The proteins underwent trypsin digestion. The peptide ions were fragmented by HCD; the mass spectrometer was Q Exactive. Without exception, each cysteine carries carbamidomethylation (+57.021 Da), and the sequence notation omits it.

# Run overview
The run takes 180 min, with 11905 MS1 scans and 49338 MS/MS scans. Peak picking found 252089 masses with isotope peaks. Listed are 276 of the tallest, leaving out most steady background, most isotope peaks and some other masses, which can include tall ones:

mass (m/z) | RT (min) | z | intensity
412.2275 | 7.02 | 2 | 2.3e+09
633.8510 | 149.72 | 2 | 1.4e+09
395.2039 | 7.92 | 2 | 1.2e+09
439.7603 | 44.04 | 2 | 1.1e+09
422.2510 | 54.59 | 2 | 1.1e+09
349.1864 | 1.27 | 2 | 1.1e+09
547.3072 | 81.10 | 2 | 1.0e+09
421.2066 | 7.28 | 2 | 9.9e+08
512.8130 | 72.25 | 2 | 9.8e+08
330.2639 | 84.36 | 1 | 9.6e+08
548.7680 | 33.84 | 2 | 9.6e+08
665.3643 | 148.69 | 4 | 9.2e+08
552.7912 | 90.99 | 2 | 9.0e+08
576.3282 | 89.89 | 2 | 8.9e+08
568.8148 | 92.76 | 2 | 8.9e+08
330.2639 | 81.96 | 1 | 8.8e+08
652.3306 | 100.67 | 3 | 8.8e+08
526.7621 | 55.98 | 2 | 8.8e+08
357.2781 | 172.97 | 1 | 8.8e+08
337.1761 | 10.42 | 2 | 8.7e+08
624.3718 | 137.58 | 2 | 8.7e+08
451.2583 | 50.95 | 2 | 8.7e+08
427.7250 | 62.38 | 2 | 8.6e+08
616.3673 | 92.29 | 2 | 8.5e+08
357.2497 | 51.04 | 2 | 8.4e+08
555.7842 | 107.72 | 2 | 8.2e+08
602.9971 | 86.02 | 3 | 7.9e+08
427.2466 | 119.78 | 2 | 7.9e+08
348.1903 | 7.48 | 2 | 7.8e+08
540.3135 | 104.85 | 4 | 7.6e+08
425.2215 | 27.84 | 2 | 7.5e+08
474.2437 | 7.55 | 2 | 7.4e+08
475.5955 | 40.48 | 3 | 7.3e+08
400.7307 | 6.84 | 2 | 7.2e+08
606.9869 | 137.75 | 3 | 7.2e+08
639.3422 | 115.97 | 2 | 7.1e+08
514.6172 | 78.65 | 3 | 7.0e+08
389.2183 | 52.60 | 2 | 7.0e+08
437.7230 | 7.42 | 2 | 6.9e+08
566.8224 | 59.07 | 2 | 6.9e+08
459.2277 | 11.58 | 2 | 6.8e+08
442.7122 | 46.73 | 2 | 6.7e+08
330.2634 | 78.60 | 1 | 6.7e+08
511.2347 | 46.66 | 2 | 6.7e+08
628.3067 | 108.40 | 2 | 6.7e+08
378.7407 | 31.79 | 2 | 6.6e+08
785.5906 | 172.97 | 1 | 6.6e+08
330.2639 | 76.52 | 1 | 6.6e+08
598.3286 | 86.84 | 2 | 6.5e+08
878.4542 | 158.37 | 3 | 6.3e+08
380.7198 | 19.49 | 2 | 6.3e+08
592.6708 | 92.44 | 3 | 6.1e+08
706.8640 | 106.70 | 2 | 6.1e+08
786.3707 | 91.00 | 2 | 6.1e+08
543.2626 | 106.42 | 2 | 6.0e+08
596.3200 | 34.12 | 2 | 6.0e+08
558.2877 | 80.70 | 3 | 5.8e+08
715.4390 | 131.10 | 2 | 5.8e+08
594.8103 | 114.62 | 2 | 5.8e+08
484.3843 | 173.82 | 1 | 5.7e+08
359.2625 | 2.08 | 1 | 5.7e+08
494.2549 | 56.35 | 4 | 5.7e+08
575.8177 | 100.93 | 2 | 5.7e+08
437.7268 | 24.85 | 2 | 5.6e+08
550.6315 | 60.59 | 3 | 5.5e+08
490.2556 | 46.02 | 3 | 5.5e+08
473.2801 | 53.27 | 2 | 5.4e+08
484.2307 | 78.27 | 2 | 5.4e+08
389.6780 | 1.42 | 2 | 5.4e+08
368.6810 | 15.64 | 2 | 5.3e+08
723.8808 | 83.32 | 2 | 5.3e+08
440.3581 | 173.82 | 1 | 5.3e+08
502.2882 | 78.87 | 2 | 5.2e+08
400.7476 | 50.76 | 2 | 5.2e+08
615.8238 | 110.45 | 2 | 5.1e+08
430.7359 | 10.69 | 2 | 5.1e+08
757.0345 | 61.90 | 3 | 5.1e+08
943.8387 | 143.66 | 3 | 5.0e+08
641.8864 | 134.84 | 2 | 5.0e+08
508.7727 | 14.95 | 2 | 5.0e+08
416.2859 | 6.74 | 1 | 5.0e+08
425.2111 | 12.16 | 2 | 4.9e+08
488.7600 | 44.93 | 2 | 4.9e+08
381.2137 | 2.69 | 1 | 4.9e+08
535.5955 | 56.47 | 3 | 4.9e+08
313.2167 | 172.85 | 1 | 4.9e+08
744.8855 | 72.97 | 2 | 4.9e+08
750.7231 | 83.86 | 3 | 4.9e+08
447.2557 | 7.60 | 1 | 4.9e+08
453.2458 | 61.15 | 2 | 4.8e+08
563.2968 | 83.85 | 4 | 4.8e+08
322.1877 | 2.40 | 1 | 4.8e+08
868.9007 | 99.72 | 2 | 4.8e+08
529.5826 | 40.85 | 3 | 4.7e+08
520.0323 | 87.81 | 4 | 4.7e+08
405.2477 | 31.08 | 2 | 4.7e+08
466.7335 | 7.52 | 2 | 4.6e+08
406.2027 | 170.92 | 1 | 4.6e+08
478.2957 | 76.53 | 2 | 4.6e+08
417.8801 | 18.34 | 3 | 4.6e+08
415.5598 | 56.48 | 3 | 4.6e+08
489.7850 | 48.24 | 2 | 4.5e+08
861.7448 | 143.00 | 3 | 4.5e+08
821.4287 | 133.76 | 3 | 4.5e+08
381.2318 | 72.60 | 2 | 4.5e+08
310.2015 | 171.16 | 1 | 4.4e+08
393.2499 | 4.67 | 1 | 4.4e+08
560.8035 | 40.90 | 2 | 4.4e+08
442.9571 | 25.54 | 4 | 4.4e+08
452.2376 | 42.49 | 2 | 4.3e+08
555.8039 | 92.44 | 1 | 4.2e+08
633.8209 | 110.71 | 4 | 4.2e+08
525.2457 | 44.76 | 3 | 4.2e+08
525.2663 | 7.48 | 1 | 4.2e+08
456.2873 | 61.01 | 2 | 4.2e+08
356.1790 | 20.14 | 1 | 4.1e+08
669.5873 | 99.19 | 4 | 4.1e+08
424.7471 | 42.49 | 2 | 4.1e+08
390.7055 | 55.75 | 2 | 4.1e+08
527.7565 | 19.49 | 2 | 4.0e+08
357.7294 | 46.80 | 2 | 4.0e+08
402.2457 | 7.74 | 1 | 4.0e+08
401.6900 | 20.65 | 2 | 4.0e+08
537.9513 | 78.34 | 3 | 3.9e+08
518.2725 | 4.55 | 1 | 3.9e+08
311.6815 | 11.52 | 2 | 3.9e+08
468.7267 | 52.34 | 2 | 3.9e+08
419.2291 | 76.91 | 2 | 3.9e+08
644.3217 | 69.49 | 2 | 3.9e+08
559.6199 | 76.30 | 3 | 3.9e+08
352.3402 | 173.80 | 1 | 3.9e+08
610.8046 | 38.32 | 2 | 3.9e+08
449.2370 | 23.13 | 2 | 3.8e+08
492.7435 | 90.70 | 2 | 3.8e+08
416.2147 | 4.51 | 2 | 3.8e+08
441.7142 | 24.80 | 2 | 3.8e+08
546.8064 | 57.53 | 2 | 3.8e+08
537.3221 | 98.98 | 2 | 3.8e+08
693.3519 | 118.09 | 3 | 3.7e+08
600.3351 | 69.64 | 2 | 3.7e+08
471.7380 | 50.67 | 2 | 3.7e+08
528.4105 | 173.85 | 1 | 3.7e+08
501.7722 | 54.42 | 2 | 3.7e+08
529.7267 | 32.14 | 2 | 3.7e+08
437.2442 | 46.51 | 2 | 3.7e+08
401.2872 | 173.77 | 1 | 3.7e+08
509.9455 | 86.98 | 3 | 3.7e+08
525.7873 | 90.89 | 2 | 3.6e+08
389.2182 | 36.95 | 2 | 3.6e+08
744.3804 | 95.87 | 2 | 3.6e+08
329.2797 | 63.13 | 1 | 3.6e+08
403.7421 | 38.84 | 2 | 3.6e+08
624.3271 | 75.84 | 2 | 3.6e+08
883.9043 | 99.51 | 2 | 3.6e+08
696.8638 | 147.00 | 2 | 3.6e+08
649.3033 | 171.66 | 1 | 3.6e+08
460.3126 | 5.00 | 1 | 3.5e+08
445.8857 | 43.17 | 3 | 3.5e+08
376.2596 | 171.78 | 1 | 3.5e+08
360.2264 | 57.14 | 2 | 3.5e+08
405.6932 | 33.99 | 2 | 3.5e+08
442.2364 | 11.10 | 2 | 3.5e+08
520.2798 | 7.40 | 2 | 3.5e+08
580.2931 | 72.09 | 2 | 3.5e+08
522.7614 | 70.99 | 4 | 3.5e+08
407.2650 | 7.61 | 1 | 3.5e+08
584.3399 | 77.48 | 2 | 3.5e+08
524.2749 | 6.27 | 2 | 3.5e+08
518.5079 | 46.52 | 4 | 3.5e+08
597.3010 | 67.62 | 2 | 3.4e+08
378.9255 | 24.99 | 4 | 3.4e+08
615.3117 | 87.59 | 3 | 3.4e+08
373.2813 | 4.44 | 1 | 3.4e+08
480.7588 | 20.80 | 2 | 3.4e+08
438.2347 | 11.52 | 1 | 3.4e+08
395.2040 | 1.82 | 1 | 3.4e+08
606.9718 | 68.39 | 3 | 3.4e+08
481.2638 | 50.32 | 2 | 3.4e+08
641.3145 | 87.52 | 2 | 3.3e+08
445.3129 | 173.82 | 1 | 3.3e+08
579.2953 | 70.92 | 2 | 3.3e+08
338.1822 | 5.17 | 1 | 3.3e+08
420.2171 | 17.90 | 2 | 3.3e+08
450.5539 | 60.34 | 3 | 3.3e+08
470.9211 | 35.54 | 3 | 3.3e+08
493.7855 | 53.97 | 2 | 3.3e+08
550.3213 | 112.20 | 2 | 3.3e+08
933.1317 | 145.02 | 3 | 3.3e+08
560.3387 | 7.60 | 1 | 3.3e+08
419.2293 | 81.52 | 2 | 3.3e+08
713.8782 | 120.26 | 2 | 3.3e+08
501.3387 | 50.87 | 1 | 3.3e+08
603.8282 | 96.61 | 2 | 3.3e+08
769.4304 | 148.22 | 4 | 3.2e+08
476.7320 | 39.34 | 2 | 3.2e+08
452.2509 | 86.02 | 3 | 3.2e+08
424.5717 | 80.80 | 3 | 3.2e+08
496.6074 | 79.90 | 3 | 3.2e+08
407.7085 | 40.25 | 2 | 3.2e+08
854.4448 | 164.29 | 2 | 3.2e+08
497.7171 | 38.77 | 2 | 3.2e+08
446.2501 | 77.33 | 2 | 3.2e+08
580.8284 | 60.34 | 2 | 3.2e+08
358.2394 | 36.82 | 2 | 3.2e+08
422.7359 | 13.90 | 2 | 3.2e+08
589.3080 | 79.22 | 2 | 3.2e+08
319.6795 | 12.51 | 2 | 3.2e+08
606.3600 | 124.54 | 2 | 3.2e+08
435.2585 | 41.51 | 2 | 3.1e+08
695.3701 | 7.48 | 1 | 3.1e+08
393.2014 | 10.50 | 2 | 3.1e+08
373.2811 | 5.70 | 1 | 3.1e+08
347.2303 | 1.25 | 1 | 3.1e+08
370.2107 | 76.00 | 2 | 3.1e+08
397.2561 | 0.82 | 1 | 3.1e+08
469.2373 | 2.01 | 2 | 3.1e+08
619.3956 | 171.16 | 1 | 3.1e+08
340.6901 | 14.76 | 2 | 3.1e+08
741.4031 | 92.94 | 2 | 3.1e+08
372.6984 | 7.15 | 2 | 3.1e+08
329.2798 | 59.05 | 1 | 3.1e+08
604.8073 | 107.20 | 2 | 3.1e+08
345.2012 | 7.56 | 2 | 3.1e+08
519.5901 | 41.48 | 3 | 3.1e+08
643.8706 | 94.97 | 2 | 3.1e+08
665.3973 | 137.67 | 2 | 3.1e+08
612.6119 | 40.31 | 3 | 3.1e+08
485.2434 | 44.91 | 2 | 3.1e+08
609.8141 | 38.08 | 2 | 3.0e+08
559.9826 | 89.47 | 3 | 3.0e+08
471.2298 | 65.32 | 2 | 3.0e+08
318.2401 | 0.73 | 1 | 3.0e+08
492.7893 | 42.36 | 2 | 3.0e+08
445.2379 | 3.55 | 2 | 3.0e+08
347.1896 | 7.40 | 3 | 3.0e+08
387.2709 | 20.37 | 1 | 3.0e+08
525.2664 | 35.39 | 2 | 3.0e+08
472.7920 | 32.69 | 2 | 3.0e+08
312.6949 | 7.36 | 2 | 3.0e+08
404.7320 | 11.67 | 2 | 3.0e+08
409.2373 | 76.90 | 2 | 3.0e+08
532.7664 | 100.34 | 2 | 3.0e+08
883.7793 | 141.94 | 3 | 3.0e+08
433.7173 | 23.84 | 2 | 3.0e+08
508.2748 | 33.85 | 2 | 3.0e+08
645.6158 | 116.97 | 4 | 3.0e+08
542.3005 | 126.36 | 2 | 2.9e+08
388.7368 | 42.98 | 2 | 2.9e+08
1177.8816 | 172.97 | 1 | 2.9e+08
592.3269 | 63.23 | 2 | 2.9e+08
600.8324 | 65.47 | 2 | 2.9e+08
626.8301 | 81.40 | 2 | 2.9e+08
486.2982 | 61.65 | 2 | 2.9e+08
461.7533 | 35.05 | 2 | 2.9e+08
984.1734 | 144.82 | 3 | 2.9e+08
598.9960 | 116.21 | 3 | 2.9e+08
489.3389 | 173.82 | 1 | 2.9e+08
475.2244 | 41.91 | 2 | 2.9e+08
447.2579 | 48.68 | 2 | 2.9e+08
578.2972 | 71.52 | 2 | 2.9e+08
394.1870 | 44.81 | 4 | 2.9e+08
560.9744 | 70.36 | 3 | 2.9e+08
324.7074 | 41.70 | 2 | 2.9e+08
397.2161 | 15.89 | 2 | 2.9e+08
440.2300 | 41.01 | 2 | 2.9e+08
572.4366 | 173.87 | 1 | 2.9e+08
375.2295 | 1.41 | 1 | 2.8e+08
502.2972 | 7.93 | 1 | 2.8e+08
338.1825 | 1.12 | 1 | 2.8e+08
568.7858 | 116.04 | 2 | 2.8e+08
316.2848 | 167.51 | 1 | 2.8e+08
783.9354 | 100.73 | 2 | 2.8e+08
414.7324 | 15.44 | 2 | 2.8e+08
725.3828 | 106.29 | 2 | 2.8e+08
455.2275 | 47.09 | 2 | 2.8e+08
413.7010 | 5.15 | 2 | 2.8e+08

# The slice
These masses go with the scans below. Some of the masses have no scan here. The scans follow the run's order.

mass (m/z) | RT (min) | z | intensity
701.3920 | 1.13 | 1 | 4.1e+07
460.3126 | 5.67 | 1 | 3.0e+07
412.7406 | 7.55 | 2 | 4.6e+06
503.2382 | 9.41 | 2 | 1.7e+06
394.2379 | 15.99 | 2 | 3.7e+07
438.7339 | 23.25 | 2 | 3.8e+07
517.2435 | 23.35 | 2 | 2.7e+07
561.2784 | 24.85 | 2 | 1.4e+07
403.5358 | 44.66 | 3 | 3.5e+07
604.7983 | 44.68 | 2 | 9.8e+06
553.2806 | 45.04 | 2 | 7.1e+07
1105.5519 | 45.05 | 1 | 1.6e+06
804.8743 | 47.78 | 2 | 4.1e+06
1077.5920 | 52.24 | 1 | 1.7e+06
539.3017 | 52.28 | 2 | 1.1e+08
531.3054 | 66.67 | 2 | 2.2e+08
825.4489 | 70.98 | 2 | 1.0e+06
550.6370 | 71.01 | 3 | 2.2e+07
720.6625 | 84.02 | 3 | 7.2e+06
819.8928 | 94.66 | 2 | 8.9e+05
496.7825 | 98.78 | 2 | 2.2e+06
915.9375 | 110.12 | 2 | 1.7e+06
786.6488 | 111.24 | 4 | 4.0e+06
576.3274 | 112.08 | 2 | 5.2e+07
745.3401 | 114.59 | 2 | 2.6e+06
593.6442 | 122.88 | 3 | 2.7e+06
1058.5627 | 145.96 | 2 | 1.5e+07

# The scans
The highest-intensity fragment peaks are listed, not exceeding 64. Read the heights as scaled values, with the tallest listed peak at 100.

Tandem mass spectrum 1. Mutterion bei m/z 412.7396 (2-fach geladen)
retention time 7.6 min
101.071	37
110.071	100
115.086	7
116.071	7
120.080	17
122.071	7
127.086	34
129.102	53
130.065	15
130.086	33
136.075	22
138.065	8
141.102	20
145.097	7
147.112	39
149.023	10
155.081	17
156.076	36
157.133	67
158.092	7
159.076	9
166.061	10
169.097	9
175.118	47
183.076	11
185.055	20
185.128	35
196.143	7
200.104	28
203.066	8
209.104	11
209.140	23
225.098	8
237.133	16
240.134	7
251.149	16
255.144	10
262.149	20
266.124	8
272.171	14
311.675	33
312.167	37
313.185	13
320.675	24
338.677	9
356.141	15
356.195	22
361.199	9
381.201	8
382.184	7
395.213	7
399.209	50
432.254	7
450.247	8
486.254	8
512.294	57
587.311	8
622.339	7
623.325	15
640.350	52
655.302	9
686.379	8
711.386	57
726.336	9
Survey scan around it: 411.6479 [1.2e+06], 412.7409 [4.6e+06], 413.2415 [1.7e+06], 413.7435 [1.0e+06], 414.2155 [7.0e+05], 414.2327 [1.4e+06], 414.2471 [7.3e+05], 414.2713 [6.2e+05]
Best match: IAQIHSR
ID confidence: 0.99
Assigned peaks: 101.071 = immonium Q; 110.071 = immonium H; 157.133 = a2; 158.092 = y1-NH3; 175.118 = y1; 185.128 = b2; 200.104 = int(AQ); 225.098 = int(HS); 251.149 = int(IH); 262.149 = y2; 311.675 = y5-H2O 2+; 312.167 = y5-NH3 2+; 313.185 = b3; 320.675 = y5 2+; 356.195 = y6 2+; 381.201 = y3-H2O; 382.184 = y3-NH3; 399.209 = y3; 450.247 = int(AQIH); 512.294 = y4; 622.339 = y5-H2O; 623.325 = y5-NH3; 640.350 = y5; 711.386 = y6

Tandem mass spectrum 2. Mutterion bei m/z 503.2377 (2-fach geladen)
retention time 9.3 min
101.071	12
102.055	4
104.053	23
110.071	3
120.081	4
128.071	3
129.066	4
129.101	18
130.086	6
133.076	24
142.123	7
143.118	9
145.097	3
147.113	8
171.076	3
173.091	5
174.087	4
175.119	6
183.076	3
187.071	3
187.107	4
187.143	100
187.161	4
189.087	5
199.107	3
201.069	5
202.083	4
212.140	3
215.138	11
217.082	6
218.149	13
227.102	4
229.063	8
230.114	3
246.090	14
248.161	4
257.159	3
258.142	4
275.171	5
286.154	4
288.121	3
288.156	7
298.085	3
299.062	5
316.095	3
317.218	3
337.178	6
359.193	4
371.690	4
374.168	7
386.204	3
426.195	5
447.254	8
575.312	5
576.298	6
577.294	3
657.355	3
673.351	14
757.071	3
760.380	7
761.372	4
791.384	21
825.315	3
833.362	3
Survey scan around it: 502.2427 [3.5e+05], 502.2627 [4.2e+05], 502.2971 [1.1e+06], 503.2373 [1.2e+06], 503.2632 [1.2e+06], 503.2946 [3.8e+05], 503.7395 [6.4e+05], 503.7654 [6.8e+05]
Best match: MNSPEAQTK
ID confidence: 0.95
Assigned peaks: 101.071 = immonium Q; 102.055 = immonium E; 104.053 = immonium M; 129.101 = y1-H2O; 130.086 = y1-NH3; 147.113 = y1; 229.063 = b2-NH3; 246.090 = b2; 248.161 = y2; 316.095 = b3-NH3; 337.178 = y6 2+; 359.193 = y3-NH3; 371.690 = y7-H2O 2+; 426.195 = int(PEAQ); 447.254 = y4; 576.298 = y5; 673.351 = y6; 760.380 = y7

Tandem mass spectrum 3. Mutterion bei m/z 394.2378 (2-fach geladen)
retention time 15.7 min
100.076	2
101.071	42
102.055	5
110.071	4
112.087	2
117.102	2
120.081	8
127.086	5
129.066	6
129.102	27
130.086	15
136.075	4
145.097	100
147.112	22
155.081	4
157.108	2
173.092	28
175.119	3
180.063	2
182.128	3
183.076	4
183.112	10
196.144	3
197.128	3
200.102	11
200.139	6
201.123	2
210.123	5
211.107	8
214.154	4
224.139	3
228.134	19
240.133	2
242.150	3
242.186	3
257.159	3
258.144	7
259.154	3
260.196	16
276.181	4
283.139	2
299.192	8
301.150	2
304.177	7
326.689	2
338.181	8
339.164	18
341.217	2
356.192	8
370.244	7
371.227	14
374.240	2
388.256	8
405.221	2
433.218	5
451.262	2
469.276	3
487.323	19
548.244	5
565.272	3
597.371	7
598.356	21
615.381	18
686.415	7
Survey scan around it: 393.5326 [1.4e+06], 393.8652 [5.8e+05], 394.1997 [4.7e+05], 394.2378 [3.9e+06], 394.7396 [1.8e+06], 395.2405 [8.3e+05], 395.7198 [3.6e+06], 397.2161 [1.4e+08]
Best match: TAQVQLK
ID confidence: 0.98
Assigned peaks: 101.071 = immonium Q; 129.102 = y1-H2O; 130.086 = y1-NH3; 145.097 = a2; 147.112 = y1; 155.081 = b2-H2O; 173.092 = b2; 200.102 = int(AQ); 200.139 = int(QV-CO); 214.154 = int(QL-CO); 228.134 = int(QV); 242.150 = int(QL); 242.186 = y2-H2O; 260.196 = y2; 283.139 = b3-H2O; 301.150 = b3; 341.217 = int(VQL); 356.192 = int(QVQ); 370.244 = y3-H2O; 371.227 = y3-NH3; 388.256 = y3; 469.276 = int(QVQL); 487.323 = y4; 598.356 = y5-NH3; 615.381 = y5; 686.415 = y6

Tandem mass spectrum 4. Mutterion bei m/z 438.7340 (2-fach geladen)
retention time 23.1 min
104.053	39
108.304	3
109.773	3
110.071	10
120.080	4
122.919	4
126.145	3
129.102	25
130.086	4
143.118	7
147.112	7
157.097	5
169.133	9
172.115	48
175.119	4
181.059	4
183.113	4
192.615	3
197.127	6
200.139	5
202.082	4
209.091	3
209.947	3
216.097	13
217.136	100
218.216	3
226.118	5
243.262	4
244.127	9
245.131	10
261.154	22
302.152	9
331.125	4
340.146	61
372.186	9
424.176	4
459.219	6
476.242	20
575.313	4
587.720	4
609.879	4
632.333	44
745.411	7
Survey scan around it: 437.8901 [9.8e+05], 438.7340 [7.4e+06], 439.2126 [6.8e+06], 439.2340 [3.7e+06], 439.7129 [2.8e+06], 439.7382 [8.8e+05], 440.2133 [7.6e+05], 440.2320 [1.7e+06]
Best match: MLGVSQNK
ID confidence: 0.99
Assigned peaks: 104.053 = immonium M; 129.102 = y1-H2O; 130.086 = y1-NH3; 147.112 = y1; 157.097 = int(GV); 216.097 = int(SQ); 217.136 = a2; 244.127 = y2-NH3; 245.131 = b2; 261.154 = y2; 302.152 = b3; 372.186 = y3-NH3; 459.219 = y4-NH3; 476.242 = y4; 575.313 = y5; 632.333 = y6; 745.411 = y7

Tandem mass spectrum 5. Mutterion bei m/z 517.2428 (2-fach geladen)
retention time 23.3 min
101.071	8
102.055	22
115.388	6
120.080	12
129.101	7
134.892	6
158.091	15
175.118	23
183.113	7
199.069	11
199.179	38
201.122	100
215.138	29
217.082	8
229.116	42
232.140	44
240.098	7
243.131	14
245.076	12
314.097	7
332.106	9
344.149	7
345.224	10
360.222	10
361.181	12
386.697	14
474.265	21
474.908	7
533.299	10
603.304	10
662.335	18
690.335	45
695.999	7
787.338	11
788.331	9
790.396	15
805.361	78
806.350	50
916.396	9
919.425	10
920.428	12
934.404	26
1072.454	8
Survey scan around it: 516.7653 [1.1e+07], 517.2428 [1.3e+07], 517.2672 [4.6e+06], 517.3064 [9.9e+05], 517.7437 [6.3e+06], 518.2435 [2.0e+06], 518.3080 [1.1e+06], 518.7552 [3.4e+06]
Best match: VEDSELEGR
ID confidence: 0.99
Assigned peaks: 102.055 = immonium E; 158.091 = y1-NH3; 175.118 = y1; 199.069 = int(SE-H2O); 201.122 = a2; 215.138 = int(EL-CO); 217.082 = int(SE); 229.116 = b2; 232.140 = y2; 243.131 = int(EL); 245.076 = int(ED); 314.097 = int(EDS-H2O); 332.106 = int(EDS); 344.149 = b3; 361.181 = y3; 474.265 = y4; 603.304 = y5; 690.335 = y6; 788.331 = y7-NH3; 805.361 = y7; 916.396 = y8-H2O; 934.404 = y8

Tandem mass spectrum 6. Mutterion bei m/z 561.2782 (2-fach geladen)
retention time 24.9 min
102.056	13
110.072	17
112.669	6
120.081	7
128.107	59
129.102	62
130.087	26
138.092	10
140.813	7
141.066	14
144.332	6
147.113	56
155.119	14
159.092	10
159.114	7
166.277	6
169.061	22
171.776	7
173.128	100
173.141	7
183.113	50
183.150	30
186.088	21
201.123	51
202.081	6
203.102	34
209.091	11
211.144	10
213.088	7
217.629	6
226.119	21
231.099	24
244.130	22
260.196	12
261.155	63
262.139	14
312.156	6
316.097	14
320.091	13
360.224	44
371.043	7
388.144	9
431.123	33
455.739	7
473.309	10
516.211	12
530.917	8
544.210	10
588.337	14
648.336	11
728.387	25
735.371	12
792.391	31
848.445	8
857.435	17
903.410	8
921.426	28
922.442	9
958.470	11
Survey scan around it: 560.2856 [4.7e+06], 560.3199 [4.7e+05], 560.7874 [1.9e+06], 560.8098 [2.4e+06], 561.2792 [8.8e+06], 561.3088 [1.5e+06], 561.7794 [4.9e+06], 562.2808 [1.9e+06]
Best match: VTEGM(ox)DIVNK
ID confidence: 0.99
Assigned peaks: 102.056 = immonium E; 129.102 = y1-H2O; 130.087 = y1-NH3; 147.113 = y1; 173.128 = a2; 183.113 = b2-H2O; 201.123 = b2; 203.102 = int(TE-CO); 213.088 = int(TE-H2O); 231.099 = int(TE); 244.130 = y2-NH3; 261.155 = y2; 312.156 = b3-H2O; 320.091 = int(GM(ox)D); 360.224 = y3; 473.309 = y4; 516.211 = b5-H2O; 588.337 = y5; 735.371 = y6; 792.391 = y7; 857.435 = y8-CH4SO; 921.426 = y8

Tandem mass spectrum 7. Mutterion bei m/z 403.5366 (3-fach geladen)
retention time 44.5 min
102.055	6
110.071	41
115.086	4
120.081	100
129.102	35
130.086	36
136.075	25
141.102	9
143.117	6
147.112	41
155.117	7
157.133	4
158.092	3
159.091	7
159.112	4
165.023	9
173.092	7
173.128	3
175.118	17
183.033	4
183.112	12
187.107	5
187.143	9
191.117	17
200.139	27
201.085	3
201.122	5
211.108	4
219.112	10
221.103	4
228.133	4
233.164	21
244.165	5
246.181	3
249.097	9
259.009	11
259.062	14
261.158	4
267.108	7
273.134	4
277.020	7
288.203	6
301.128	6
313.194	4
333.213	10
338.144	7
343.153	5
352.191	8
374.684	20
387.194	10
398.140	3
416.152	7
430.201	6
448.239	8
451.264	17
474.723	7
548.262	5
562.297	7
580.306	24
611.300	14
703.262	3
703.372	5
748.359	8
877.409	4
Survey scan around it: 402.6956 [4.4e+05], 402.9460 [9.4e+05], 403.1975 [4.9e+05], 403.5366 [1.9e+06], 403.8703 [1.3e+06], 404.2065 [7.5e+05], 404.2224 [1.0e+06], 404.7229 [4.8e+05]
Best match: LFAEHYDSVK
ID confidence: 0.99
Assigned peaks: 102.055 = immonium E; 110.071 = immonium H; 120.081 = immonium F; 129.102 = y1-H2O; 130.086 = y1-NH3; 136.075 = immonium Y; 147.112 = y1; 159.112 = int(SV-CO); 173.092 = int(AE-CO); 187.107 = int(SV); 191.117 = int(FA-CO); 201.085 = int(AE); 219.112 = int(FA); 233.164 = a2; 246.181 = y2; 249.097 = int(EH-H2O); 261.158 = b2; 267.108 = int(EH); 273.134 = int(HY-CO); 301.128 = int(HY); 333.213 = y3; 338.144 = int(AEH); 374.684 = y6 2+; 416.152 = int(HYD); 430.201 = y7-H2O 2+; 448.239 = y4; 474.723 = y8 2+; 548.262 = y9 2+; 611.300 = y5; 748.359 = y6; 877.409 = y7

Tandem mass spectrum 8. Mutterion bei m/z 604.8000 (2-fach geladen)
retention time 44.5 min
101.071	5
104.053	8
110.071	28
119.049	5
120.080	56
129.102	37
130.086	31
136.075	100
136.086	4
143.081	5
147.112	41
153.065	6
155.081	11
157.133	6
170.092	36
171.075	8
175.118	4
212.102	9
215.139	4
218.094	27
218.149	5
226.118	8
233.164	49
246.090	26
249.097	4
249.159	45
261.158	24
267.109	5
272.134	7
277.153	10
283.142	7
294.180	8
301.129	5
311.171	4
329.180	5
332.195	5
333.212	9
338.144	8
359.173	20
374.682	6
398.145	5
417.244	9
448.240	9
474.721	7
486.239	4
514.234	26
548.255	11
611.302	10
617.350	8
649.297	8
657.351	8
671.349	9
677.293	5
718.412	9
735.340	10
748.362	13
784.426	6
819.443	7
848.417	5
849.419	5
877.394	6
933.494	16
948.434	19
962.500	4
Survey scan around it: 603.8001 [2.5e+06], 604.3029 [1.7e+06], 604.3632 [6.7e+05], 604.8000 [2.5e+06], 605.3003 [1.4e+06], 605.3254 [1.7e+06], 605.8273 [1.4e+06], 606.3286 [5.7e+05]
The same neutral mass as scan 7, in a different charge state and at about the same time. Shared peaks include scan 7's y3, y4, y5, y6, y6 2+, y7, y8 2+ and y9 2+.
Best match: LFAEHYDSVK
ID confidence: 0.99
Assigned peaks: 110.071 = immonium H; 120.080 = immonium F; 129.102 = y1-H2O; 130.086 = y1-NH3; 136.075 = immonium Y; 147.112 = y1; 233.164 = a2; 249.097 = int(EH-H2O); 261.158 = b2; 267.109 = int(EH); 301.129 = int(HY); 332.195 = b3; 333.212 = y3; 338.144 = int(AEH); 374.682 = y6 2+; 448.240 = y4; 474.721 = y8 2+; 548.255 = y9 2+; 611.302 = y5; 748.362 = y6; 877.394 = y7; 948.434 = y8

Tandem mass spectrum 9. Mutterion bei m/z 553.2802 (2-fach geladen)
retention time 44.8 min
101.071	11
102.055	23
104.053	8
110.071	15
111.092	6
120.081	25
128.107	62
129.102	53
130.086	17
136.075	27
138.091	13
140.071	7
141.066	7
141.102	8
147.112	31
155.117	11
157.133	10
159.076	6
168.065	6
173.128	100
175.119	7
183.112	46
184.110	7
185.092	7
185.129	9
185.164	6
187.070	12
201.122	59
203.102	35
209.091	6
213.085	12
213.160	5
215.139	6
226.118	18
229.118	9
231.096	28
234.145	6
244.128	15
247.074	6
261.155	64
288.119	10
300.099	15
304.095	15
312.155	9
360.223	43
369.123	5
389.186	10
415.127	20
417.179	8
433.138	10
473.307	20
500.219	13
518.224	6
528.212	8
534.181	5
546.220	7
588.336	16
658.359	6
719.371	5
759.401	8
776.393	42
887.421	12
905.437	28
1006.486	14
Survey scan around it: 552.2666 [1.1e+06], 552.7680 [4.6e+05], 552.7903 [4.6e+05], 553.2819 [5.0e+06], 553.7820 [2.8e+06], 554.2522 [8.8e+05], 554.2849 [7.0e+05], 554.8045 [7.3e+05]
Relative to scan 6, this peptide measures about 16.00 Da lighter. The peaks in common include scan 6's b2, y1, y2, y3, y4 and y5. Shifted by that mass: that scan's y6 to 719.371, y7 to 776.393, y8 to 905.437.
Best match: VTEGMDIVNK
ID confidence: 0.99
Assigned peaks: 102.055 = immonium E; 104.053 = immonium M; 129.102 = y1-H2O; 130.086 = y1-NH3; 147.112 = y1; 159.076 = int(EG-CO); 173.128 = a2; 183.112 = b2-H2O; 185.164 = int(IV-CO); 187.070 = int(EG); 201.122 = b2; 203.102 = int(TE-CO); 213.085 = int(TE-H2O); 213.160 = int(IV); 229.118 = int(DI); 231.096 = int(TE); 244.128 = y2-NH3; 247.074 = int(MD); 261.155 = y2; 288.119 = int(TEG); 304.095 = int(GMD); 312.155 = b3-H2O; 360.223 = y3; 417.179 = int(GMDI); 433.138 = int(EGMD); 473.307 = y4; 500.219 = b5-H2O; 518.224 = b5; 588.336 = y5; 719.371 = y6; 776.393 = y7; 887.421 = y8-H2O; 905.437 = y8; 1006.486 = y9

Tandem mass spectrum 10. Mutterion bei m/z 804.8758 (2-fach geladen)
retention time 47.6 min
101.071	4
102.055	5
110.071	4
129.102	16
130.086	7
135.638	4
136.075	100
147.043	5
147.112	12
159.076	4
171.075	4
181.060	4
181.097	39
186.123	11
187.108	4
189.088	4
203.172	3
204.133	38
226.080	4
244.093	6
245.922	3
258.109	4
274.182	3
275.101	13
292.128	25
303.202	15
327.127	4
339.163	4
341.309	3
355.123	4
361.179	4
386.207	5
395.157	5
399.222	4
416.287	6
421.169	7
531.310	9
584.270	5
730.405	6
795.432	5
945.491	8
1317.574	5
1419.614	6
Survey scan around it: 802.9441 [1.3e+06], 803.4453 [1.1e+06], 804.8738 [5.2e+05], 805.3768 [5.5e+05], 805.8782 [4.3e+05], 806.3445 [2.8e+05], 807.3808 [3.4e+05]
Best match: YQENESQAQDLVGK
ID confidence: 0.99
Assigned peaks: 101.071 = immonium Q; 102.055 = immonium E; 129.102 = y1-H2O; 130.086 = y1-NH3; 136.075 = immonium Y; 147.112 = y1; 186.123 = y2-H2O; 187.108 = y2-NH3; 204.133 = y2; 226.080 = int(EN-H2O); 244.093 = int(EN); 258.109 = int(QE); 275.101 = b2-NH3; 292.128 = b2; 303.202 = y3; 416.287 = y4; 421.169 = b3; 531.310 = y5; 730.405 = y7; 945.491 = y9

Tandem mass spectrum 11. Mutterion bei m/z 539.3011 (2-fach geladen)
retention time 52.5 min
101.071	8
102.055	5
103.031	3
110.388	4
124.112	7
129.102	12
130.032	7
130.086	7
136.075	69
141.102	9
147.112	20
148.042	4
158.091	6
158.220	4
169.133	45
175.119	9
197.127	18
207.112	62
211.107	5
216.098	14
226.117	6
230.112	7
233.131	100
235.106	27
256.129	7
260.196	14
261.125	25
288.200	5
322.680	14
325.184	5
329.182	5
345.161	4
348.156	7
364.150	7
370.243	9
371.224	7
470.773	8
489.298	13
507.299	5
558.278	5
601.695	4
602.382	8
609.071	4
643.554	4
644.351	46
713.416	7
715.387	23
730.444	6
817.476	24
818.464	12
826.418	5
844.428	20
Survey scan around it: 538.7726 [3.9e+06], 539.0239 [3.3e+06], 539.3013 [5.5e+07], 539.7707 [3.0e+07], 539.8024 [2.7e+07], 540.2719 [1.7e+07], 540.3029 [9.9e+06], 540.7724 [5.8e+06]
Best match: M(ox)LSQLTQIK
ID confidence: 0.99
Assigned peaks: 101.071 = immonium Q; 129.102 = y1-H2O; 130.086 = y1-NH3; 147.112 = y1; 197.127 = b2-CH4SO; 233.131 = a2; 260.196 = y2; 261.125 = b2; 329.182 = int(LSQ); 348.156 = b3; 370.243 = y3-H2O; 371.224 = y3-NH3; 489.298 = y4; 507.299 = precursor-CH4SO 2+; 602.382 = y5; 713.416 = y6-NH3; 730.444 = y6; 817.476 = y7

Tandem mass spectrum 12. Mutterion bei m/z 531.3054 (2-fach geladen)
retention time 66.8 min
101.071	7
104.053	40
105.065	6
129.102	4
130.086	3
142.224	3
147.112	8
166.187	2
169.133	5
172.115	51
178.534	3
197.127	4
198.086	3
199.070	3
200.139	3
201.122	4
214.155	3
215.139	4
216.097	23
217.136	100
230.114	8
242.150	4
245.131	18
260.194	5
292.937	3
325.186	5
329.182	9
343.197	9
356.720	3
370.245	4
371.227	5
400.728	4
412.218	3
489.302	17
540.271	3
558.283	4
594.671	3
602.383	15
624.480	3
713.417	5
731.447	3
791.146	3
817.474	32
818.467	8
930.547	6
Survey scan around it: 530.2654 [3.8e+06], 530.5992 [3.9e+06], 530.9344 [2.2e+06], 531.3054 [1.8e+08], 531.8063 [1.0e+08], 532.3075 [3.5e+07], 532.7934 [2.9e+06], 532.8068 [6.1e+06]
Compared with scan 11, this peptide measures about 15.99 Da lighter. Shared peaks include that scan's y1, y2, y4, y5 and y7. Shifted by that mass: that scan's b2 to 245.131.
Best match: MLSQLTQIK
ID confidence: 0.99
Assigned peaks: 101.071 = immonium Q; 104.053 = immonium M; 129.102 = y1-H2O; 130.086 = y1-NH3; 147.112 = y1; 197.127 = int(LT-H2O); 198.086 = int(SQ-H2O); 201.122 = int(LS); 214.155 = int(QL-CO); 215.139 = int(LT); 216.097 = int(SQ); 217.136 = a2; 230.114 = int(TQ); 242.150 = int(QL); 245.131 = b2; 260.194 = y2; 325.186 = int(QLT-H2O); 329.182 = int(LSQ); 343.197 = int(QLT); 356.720 = y6-H2O 2+; 370.245 = y3-H2O; 371.227 = y3-NH3; 400.728 = y7-NH3 2+; 489.302 = y4; 602.383 = y5; 713.417 = y6-NH3; 817.474 = y7; 930.547 = y8

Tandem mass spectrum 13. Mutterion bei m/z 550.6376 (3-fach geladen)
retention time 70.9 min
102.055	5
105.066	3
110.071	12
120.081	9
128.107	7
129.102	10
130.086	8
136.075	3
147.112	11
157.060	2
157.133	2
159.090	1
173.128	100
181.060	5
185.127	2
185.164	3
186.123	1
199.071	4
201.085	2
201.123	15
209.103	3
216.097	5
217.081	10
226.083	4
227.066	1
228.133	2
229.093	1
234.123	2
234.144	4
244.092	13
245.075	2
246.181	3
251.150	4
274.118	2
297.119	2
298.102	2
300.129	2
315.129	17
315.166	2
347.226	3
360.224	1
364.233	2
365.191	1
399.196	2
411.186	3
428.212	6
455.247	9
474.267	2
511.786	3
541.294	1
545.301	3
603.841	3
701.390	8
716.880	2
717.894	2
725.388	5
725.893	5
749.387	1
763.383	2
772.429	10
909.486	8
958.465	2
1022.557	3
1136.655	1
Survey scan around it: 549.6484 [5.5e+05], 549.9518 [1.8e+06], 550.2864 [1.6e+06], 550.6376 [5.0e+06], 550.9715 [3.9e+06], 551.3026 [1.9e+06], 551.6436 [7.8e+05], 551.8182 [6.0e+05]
Best match: SINEALLHAGVANNVK
ID confidence: 0.99
Assigned peaks: 102.055 = immonium E; 110.071 = immonium H; 129.102 = y1-H2O; 130.086 = y1-NH3; 147.112 = y1; 157.133 = int(AL-CO); 173.128 = a2; 185.127 = int(AL); 201.085 = int(EA); 201.123 = b2; 209.103 = int(HA); 216.097 = int(NE-CO); 226.083 = int(NE-H2O); 228.133 = int(IN); 229.093 = int(NN); 244.092 = int(NE); 246.181 = y2; 251.150 = int(LH); 297.119 = int(NEA-H2O); 300.129 = int(ANN); 315.129 = int(NEA); 315.166 = b3; 360.224 = y3; 364.233 = int(LLH); 365.191 = int(HAGV); 399.196 = int(VANN); 428.212 = int(INEA); 455.247 = y9 2+; 474.267 = y4; 511.786 = y10 2+; 545.301 = y5; 701.390 = y7; 716.880 = y14-NH3 2+; 725.388 = y14 2+; 725.893 = y14 2+ isotope; 772.429 = y8; 909.486 = y9

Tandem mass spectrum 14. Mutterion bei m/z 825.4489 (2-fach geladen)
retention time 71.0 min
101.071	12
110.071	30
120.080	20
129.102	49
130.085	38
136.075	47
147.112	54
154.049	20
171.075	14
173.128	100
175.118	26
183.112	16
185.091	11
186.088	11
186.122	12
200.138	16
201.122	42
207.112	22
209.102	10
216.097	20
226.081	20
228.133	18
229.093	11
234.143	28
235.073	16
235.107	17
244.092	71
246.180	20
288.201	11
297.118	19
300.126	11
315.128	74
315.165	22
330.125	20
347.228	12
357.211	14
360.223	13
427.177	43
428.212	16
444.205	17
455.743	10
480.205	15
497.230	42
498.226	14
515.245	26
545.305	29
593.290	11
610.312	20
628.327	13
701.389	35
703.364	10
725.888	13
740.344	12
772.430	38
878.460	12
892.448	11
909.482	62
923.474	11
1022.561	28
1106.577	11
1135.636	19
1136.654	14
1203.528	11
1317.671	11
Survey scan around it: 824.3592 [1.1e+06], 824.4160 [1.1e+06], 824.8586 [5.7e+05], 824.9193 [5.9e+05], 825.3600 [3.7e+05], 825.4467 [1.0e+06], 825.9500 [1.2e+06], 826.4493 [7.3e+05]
Same neutral mass as scan 13, in a different charge state and at about the same time. Shared peaks include that scan's b3, y1, y2, y3, y5, y7, y8 and y9.
Best match: SINEALLHAGVANNVK
ID confidence: 0.99
Assigned peaks: 110.071 = immonium H; 129.102 = y1-H2O; 130.085 = y1-NH3; 147.112 = y1; 173.128 = a2; 183.112 = b2-H2O; 186.088 = int(AN); 200.138 = int(IN-CO); 201.122 = b2; 209.102 = int(HA); 216.097 = int(NE-CO); 226.081 = int(NE-H2O); 228.133 = int(IN); 229.093 = int(NN); 244.092 = int(NE); 246.180 = y2; 297.118 = int(NEA-H2O); 300.126 = int(ANN); 315.128 = int(NEA); 315.165 = b3; 360.223 = y3; 427.177 = b4-NH3; 428.212 = int(INEA); 444.205 = b4; 497.230 = b5-H2O; 498.226 = b5-NH3; 515.245 = b5; 545.305 = y5; 610.312 = b6-H2O; 628.327 = b6; 701.389 = y7; 772.430 = y8; 878.460 = b8; 892.448 = y9-NH3; 909.482 = y9; 1022.561 = y10; 1135.636 = y11

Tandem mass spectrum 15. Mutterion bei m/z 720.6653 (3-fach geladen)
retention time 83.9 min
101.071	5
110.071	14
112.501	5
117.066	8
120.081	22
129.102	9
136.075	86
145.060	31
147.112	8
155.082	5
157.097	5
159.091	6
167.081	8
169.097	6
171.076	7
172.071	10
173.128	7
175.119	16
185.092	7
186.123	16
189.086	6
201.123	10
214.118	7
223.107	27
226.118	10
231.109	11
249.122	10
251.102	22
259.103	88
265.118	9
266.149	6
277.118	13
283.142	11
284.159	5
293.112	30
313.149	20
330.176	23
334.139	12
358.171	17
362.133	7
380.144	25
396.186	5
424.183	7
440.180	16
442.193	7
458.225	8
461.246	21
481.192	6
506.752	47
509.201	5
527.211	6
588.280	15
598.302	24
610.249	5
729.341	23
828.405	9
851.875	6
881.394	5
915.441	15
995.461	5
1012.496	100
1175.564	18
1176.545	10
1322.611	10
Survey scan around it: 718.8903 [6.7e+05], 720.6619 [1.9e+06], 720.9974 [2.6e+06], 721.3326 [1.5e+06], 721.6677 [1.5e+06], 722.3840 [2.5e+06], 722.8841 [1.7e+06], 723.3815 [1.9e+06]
Best match: SGNVTSYEFYPSVMHSQAR
ID confidence: 0.99
Assigned peaks: 101.071 = immonium Q; 110.071 = immonium H; 117.066 = a2; 120.081 = immonium F; 136.075 = immonium Y; 145.060 = b2; 157.097 = int(PS-CO); 167.081 = int(PS-H2O); 171.076 = int(TS-H2O); 172.071 = int(GN); 173.128 = int(VT-CO); 175.119 = y1; 185.092 = int(PS); 186.123 = int(NV-CO); 189.086 = int(TS); 201.123 = int(VT); 214.118 = int(NV); 223.107 = int(SY-CO); 231.109 = a3; 249.122 = int(EF-CO); 251.102 = int(SY); 259.103 = b3; 265.118 = int(YE-CO); 266.149 = int(PSV-H2O); 277.118 = int(EF); 284.159 = int(PSV); 293.112 = int(YE); 330.176 = a4; 358.171 = b4; 362.133 = int(SYE-H2O); 380.144 = int(SYE); 440.180 = int(YEF); 442.193 = b5-NH3; 458.225 = y8 2+; 461.246 = y4; 481.192 = int(TSYE); 506.752 = y9 2+; 527.211 = int(SYEF); 588.280 = y10 2+; 598.302 = y5; 729.341 = y6; 828.405 = y7; 915.441 = y8; 995.461 = y9-NH3; 1012.496 = y9; 1175.564 = y10; 1322.611 = y11

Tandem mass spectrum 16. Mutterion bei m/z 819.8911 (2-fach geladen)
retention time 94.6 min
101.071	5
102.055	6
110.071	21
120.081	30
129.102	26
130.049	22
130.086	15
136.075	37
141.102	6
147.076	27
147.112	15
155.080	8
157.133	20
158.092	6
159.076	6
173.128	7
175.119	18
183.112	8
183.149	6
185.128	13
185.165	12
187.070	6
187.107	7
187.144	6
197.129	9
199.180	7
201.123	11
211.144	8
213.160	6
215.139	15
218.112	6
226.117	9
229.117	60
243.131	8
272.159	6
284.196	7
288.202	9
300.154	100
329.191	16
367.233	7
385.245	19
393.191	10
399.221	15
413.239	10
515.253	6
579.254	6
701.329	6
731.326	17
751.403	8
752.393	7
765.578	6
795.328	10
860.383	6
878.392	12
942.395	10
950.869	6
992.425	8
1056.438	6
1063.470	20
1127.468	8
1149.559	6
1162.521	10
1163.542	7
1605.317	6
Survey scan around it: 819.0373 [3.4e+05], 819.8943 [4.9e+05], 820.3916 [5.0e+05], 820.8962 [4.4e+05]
Best match: LDAIVANFSEADAM(ox)R
ID confidence: 0.99
Assigned peaks: 102.055 = immonium E; 120.081 = immonium F; 158.092 = y1-NH3; 175.119 = y1; 201.123 = a2; 229.117 = b2; 272.159 = a3; 284.196 = int(AIV); 300.154 = b3; 329.191 = y3-CH4SO; 385.245 = a4; 393.191 = y3; 399.221 = int(DAIV); 413.239 = b4; 515.253 = y5-CH4SO; 579.254 = y5; 731.326 = y7-CH4SO; 795.328 = y7; 878.392 = y8-CH4SO; 942.395 = y8; 1056.438 = y9; 1063.470 = y10-CH4SO; 1127.468 = y10

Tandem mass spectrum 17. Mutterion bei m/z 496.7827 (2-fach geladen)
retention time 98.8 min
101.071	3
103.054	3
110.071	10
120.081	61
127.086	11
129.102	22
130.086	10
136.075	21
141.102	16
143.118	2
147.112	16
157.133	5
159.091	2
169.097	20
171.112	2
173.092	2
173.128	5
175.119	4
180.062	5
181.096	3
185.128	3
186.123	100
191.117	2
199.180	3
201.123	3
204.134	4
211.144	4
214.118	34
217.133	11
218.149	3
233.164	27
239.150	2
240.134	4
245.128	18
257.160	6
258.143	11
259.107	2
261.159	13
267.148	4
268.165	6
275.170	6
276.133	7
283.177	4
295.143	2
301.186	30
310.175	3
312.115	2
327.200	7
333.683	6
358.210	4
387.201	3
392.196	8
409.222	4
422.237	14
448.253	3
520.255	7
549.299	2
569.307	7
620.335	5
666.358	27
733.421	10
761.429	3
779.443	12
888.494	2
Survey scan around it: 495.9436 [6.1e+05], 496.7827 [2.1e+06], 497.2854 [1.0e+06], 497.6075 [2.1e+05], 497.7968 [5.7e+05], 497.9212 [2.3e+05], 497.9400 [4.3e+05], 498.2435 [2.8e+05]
Best match: NVLPFFQK
ID confidence: 0.99
Assigned peaks: 101.071 = immonium Q; 120.081 = immonium F; 129.102 = y1-H2O; 130.086 = y1-NH3; 147.112 = y1; 186.123 = a2; 211.144 = int(LP); 214.118 = b2; 217.133 = int(PF-CO); 245.128 = int(PF); 257.160 = y2-H2O; 258.143 = y2-NH3; 267.148 = int(FF-CO); 275.170 = y2; 276.133 = int(FQ); 295.143 = int(FF); 310.175 = b3-NH3; 327.200 = b3; 333.683 = y5 2+; 358.210 = int(LPF); 392.196 = int(PFF); 422.237 = y3; 520.255 = int(PFFQ); 569.307 = y4; 666.358 = y5; 779.443 = y6

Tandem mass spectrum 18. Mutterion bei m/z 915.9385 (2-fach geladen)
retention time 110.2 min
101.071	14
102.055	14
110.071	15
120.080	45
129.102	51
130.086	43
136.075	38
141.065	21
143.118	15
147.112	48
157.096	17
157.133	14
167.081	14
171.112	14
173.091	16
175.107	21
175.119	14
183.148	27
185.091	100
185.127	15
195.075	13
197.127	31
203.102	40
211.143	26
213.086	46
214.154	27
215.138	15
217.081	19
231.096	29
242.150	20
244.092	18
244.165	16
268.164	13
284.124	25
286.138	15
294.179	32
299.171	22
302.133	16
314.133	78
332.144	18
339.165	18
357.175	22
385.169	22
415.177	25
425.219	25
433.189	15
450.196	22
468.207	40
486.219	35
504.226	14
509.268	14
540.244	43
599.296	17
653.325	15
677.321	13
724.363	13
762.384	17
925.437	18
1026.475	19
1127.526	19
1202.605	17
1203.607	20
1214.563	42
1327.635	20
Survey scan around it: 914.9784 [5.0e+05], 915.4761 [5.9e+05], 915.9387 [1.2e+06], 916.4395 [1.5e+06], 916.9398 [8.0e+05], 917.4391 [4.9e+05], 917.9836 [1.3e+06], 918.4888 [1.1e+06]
Best match: TTETALSTTSNAIDMFK
ID confidence: 0.99
Assigned peaks: 102.055 = immonium E; 120.080 = immonium F; 129.102 = y1-H2O; 130.086 = y1-NH3; 147.112 = y1; 157.133 = int(AL-CO); 173.091 = int(TA); 175.107 = a2; 185.091 = b2-H2O; 185.127 = int(AL); 203.102 = b2; 213.086 = int(TE-H2O); 231.096 = int(TE); 284.124 = int(ETA-H2O); 294.179 = y2; 299.171 = int(NAI); 302.133 = int(ETA); 314.133 = b3-H2O; 332.144 = b3; 415.177 = b4-H2O; 425.219 = y3; 433.189 = b4; 486.219 = b5-H2O; 504.226 = b5; 540.244 = y4; 599.296 = b6-H2O; 653.325 = y5; 724.363 = y6; 925.437 = y8; 1026.475 = y9; 1127.526 = y10; 1214.563 = y11; 1327.635 = y12

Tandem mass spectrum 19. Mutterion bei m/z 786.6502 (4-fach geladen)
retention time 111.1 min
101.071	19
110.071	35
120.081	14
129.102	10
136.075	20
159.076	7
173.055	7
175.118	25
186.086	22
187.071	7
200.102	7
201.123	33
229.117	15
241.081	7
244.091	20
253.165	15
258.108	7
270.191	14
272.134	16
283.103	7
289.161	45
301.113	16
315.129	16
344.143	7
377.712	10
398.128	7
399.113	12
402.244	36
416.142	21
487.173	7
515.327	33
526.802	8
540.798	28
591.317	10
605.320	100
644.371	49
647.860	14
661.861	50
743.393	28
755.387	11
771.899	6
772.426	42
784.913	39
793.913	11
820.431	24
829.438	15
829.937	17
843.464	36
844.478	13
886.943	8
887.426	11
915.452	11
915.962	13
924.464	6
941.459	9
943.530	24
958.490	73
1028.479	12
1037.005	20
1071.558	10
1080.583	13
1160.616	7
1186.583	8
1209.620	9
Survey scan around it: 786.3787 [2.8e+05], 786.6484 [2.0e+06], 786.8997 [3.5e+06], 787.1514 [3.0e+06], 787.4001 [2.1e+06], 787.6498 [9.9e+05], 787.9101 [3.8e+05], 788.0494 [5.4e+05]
Best match: IRPSVYNLHEIYTAN(deam)GQDIDAQELINR
ID confidence: 0.98
Assigned peaks: 101.071 = immonium Q; 110.071 = immonium H; 136.075 = immonium Y; 159.076 = int(AN(deam)-CO); 173.055 = int(N(deam)G); 175.118 = y1; 186.086 = int(GQ); 187.071 = int(AN(deam)); 200.102 = int(AQ); 201.123 = int(DI-CO); 229.117 = int(DI); 244.091 = int(QD); 253.165 = b2-NH3; 258.108 = int(QE); 270.191 = b2; 272.134 = y2-NH3; 289.161 = y2; 301.113 = int(N(deam)GQ); 315.129 = int(DAQ); 344.143 = int(DID); 377.712 = y6-H2O 2+; 402.244 = y3; 416.142 = int(N(deam)GQD); 515.327 = y4; 540.798 = b9 2+; 605.320 = b10 2+; 644.371 = y5; 661.861 = b11 2+; 743.393 = b12 2+; 772.426 = y6; 784.913 = b13-H2O 2+; 793.913 = b13 2+; 820.431 = b14-H2O 2+; 829.438 = b14 2+; 829.937 = b14 2+ isotope; 843.464 = y7; 886.943 = b15 2+; 915.452 = b16 2+; 915.962 = b16 2+ isotope; 941.459 = y8-NH3; 943.530 = b8; 958.490 = y8; 1028.479 = b18-NH3 2+; 1037.005 = b18 2+; 1080.583 = b9; 1209.620 = b10

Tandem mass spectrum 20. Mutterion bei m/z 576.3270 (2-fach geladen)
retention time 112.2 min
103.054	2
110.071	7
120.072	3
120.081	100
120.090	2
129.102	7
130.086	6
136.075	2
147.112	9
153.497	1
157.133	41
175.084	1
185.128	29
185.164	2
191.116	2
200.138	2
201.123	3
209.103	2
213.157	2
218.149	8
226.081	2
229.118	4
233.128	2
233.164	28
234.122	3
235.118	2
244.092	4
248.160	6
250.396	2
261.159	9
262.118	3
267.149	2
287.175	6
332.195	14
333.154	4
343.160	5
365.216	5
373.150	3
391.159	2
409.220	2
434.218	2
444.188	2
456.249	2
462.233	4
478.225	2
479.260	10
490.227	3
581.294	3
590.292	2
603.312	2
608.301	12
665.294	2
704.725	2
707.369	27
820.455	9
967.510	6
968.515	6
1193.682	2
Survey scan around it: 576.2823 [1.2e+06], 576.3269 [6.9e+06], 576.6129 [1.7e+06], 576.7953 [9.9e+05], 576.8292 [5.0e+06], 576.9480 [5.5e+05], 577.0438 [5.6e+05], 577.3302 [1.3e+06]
Best match: ALFIVENFAK
ID confidence: 0.99
Assigned peaks: 120.081 = immonium F; 129.102 = y1-H2O; 130.086 = y1-NH3; 147.112 = y1; 157.133 = a2; 185.128 = b2; 185.164 = int(IV-CO); 200.138 = y2-H2O; 201.123 = y2-NH3; 213.157 = int(IV); 218.149 = y2; 226.081 = int(EN-H2O); 229.118 = int(VE); 233.164 = int(LF-CO); 234.122 = int(NF-CO); 244.092 = int(EN); 261.159 = int(LF); 262.118 = int(NF); 332.195 = b3; 333.154 = int(NFA); 343.160 = int(VEN); 365.216 = y3; 373.150 = int(ENF-H2O); 391.159 = int(ENF); 462.233 = y4-NH3; 479.260 = y4; 490.227 = int(VENF); 590.292 = y5-H2O; 608.301 = y5; 707.369 = y6; 820.455 = y7

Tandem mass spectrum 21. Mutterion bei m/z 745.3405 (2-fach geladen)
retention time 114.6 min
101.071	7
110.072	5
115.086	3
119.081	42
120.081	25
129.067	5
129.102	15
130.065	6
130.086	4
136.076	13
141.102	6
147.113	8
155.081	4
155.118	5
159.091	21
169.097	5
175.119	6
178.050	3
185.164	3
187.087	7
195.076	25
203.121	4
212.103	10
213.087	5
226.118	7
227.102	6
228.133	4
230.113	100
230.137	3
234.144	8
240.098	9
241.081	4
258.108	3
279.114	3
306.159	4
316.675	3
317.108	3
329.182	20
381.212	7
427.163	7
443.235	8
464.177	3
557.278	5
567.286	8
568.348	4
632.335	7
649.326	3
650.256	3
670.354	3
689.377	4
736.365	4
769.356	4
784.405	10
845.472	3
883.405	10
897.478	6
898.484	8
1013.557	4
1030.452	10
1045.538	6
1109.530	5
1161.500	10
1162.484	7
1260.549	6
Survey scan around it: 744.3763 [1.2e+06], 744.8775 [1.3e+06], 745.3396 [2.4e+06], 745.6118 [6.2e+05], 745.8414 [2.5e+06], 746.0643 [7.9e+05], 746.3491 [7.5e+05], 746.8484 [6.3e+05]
Best match: TQVMFNSDWFSK
ID confidence: 0.99
Assigned peaks: 101.071 = immonium Q; 120.081 = immonium F; 129.102 = y1-H2O; 130.086 = y1-NH3; 147.113 = y1; 159.091 = immonium W; 212.103 = b2-H2O; 213.087 = b2-NH3; 228.133 = int(QV); 230.113 = b2; 234.144 = y2; 279.114 = int(MF); 317.108 = int(NSD); 329.182 = b3; 381.212 = y3; 464.177 = int(FNSD); 567.286 = y4; 769.356 = y6; 1030.452 = y8; 1161.500 = y9

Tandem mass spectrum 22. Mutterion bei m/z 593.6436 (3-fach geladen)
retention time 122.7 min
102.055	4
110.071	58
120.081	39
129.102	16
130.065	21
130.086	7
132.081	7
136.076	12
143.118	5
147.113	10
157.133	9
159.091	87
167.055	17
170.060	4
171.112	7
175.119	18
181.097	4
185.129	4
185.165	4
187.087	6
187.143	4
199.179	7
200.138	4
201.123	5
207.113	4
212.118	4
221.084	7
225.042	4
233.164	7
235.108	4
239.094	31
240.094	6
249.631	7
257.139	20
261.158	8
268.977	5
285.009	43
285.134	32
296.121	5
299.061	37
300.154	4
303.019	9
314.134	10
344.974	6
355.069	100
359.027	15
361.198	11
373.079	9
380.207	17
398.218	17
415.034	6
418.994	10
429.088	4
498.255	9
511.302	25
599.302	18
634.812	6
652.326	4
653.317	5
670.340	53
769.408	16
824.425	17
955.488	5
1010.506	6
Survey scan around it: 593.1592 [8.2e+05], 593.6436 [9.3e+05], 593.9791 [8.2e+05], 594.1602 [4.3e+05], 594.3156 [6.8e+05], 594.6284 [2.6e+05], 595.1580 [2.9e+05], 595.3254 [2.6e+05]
Best match: HFILPTDWVATHWR
ID confidence: 0.99
Assigned peaks: 110.071 = immonium H; 120.081 = immonium F; 143.118 = int(VA-CO); 159.091 = immonium W; 171.112 = int(VA); 175.119 = y1; 233.164 = int(FI-CO); 249.631 = y3 2+; 257.139 = a2; 261.158 = int(FI); 285.134 = b2; 296.121 = int(PTD-H2O); 300.154 = y4 2+; 314.134 = int(PTD); 361.198 = y2; 380.207 = b3-H2O; 398.218 = b3; 498.255 = y3; 511.302 = b4; 599.302 = y4; 634.812 = y10 2+; 652.326 = y5-H2O; 653.317 = y5-NH3; 670.340 = y5; 769.408 = y6; 824.425 = b7; 955.488 = y7; 1010.506 = b8

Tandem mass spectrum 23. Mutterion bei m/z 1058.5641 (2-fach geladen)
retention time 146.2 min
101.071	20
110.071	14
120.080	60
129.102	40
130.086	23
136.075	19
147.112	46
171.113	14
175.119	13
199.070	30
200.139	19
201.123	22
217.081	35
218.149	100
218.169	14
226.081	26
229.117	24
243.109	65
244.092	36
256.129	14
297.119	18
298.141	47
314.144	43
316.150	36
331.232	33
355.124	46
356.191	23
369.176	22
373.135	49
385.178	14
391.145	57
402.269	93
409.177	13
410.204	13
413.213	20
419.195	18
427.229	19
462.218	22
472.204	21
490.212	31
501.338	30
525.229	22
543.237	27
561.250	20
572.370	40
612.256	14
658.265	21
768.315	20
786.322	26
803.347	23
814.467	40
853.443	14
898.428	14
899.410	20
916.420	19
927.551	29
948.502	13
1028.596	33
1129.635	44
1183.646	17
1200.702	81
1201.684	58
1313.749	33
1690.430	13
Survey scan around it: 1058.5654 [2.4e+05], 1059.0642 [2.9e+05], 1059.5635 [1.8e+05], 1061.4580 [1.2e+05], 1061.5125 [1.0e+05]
Best match: SSSEVANQIATTLNQAVAIAK
ID confidence: 0.99
Assigned peaks: 101.071 = immonium Q; 129.102 = y1-H2O; 130.086 = y1-NH3; 147.112 = y1; 171.113 = int(VA); 199.070 = int(SE-H2O); 200.139 = y2-H2O; 201.123 = y2-NH3; 217.081 = int(SE); 218.149 = y2; 229.117 = int(EV); 243.109 = int(NQ); 244.092 = b3-H2O; 314.144 = int(ANQ); 316.150 = int(SEV); 331.232 = y3; 356.191 = int(NQI); 373.135 = b4-H2O; 391.145 = b4; 402.269 = y4; 413.213 = int(VANQ); 427.229 = int(ANQI); 462.218 = a5; 472.204 = b5-H2O; 490.212 = b5; 501.338 = y5; 543.237 = b6-H2O; 561.250 = b6; 572.370 = y6; 658.265 = b7-NH3; 786.322 = b8-NH3; 803.347 = b8; 814.467 = y8; 898.428 = b9-H2O; 899.410 = b9-NH3; 916.420 = b9; 927.551 = y9; 1028.596 = y10; 1129.635 = y11; 1183.646 = y12-NH3; 1200.702 = y12; 1313.749 = y13

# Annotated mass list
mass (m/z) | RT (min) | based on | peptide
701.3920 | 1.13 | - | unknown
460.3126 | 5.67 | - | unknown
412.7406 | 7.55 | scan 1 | IAQIHSR
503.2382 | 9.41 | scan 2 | MNSPEAQTK
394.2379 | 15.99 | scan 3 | TAQVQLK
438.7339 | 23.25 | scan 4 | MLGVSQNK
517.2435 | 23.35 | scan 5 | VEDSELEGR
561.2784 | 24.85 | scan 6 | VTEGM(ox)DIVNK
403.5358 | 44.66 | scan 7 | LFAEHYDSVK
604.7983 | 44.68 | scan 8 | LFAEHYDSVK
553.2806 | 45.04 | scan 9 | VTEGMDIVNK
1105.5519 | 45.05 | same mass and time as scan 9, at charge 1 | VTEGMDIVNK
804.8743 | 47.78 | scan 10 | YQENESQAQDLVGK
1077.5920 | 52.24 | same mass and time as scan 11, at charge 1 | M(ox)LSQLTQIK
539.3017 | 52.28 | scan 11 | M(ox)LSQLTQIK
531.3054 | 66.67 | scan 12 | MLSQLTQIK
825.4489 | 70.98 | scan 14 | SINEALLHAGVANNVK
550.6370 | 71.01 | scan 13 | SINEALLHAGVANNVK
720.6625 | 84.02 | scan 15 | SGNVTSYEFYPSVMHSQAR
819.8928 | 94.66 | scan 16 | LDAIVANFSEADAM(ox)R
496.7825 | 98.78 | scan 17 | NVLPFFQK
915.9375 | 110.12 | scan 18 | TTETALSTTSNAIDMFK
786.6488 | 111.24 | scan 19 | IRPSVYNLHEIYTAN(deam)GQDIDAQELINR
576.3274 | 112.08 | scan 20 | ALFIVENFAK
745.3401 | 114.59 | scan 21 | TQVMFNSDWFSK
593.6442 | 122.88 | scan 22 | HFILPTDWVATHWR
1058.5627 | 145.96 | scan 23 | SSSEVANQIATTLNQAVAIAK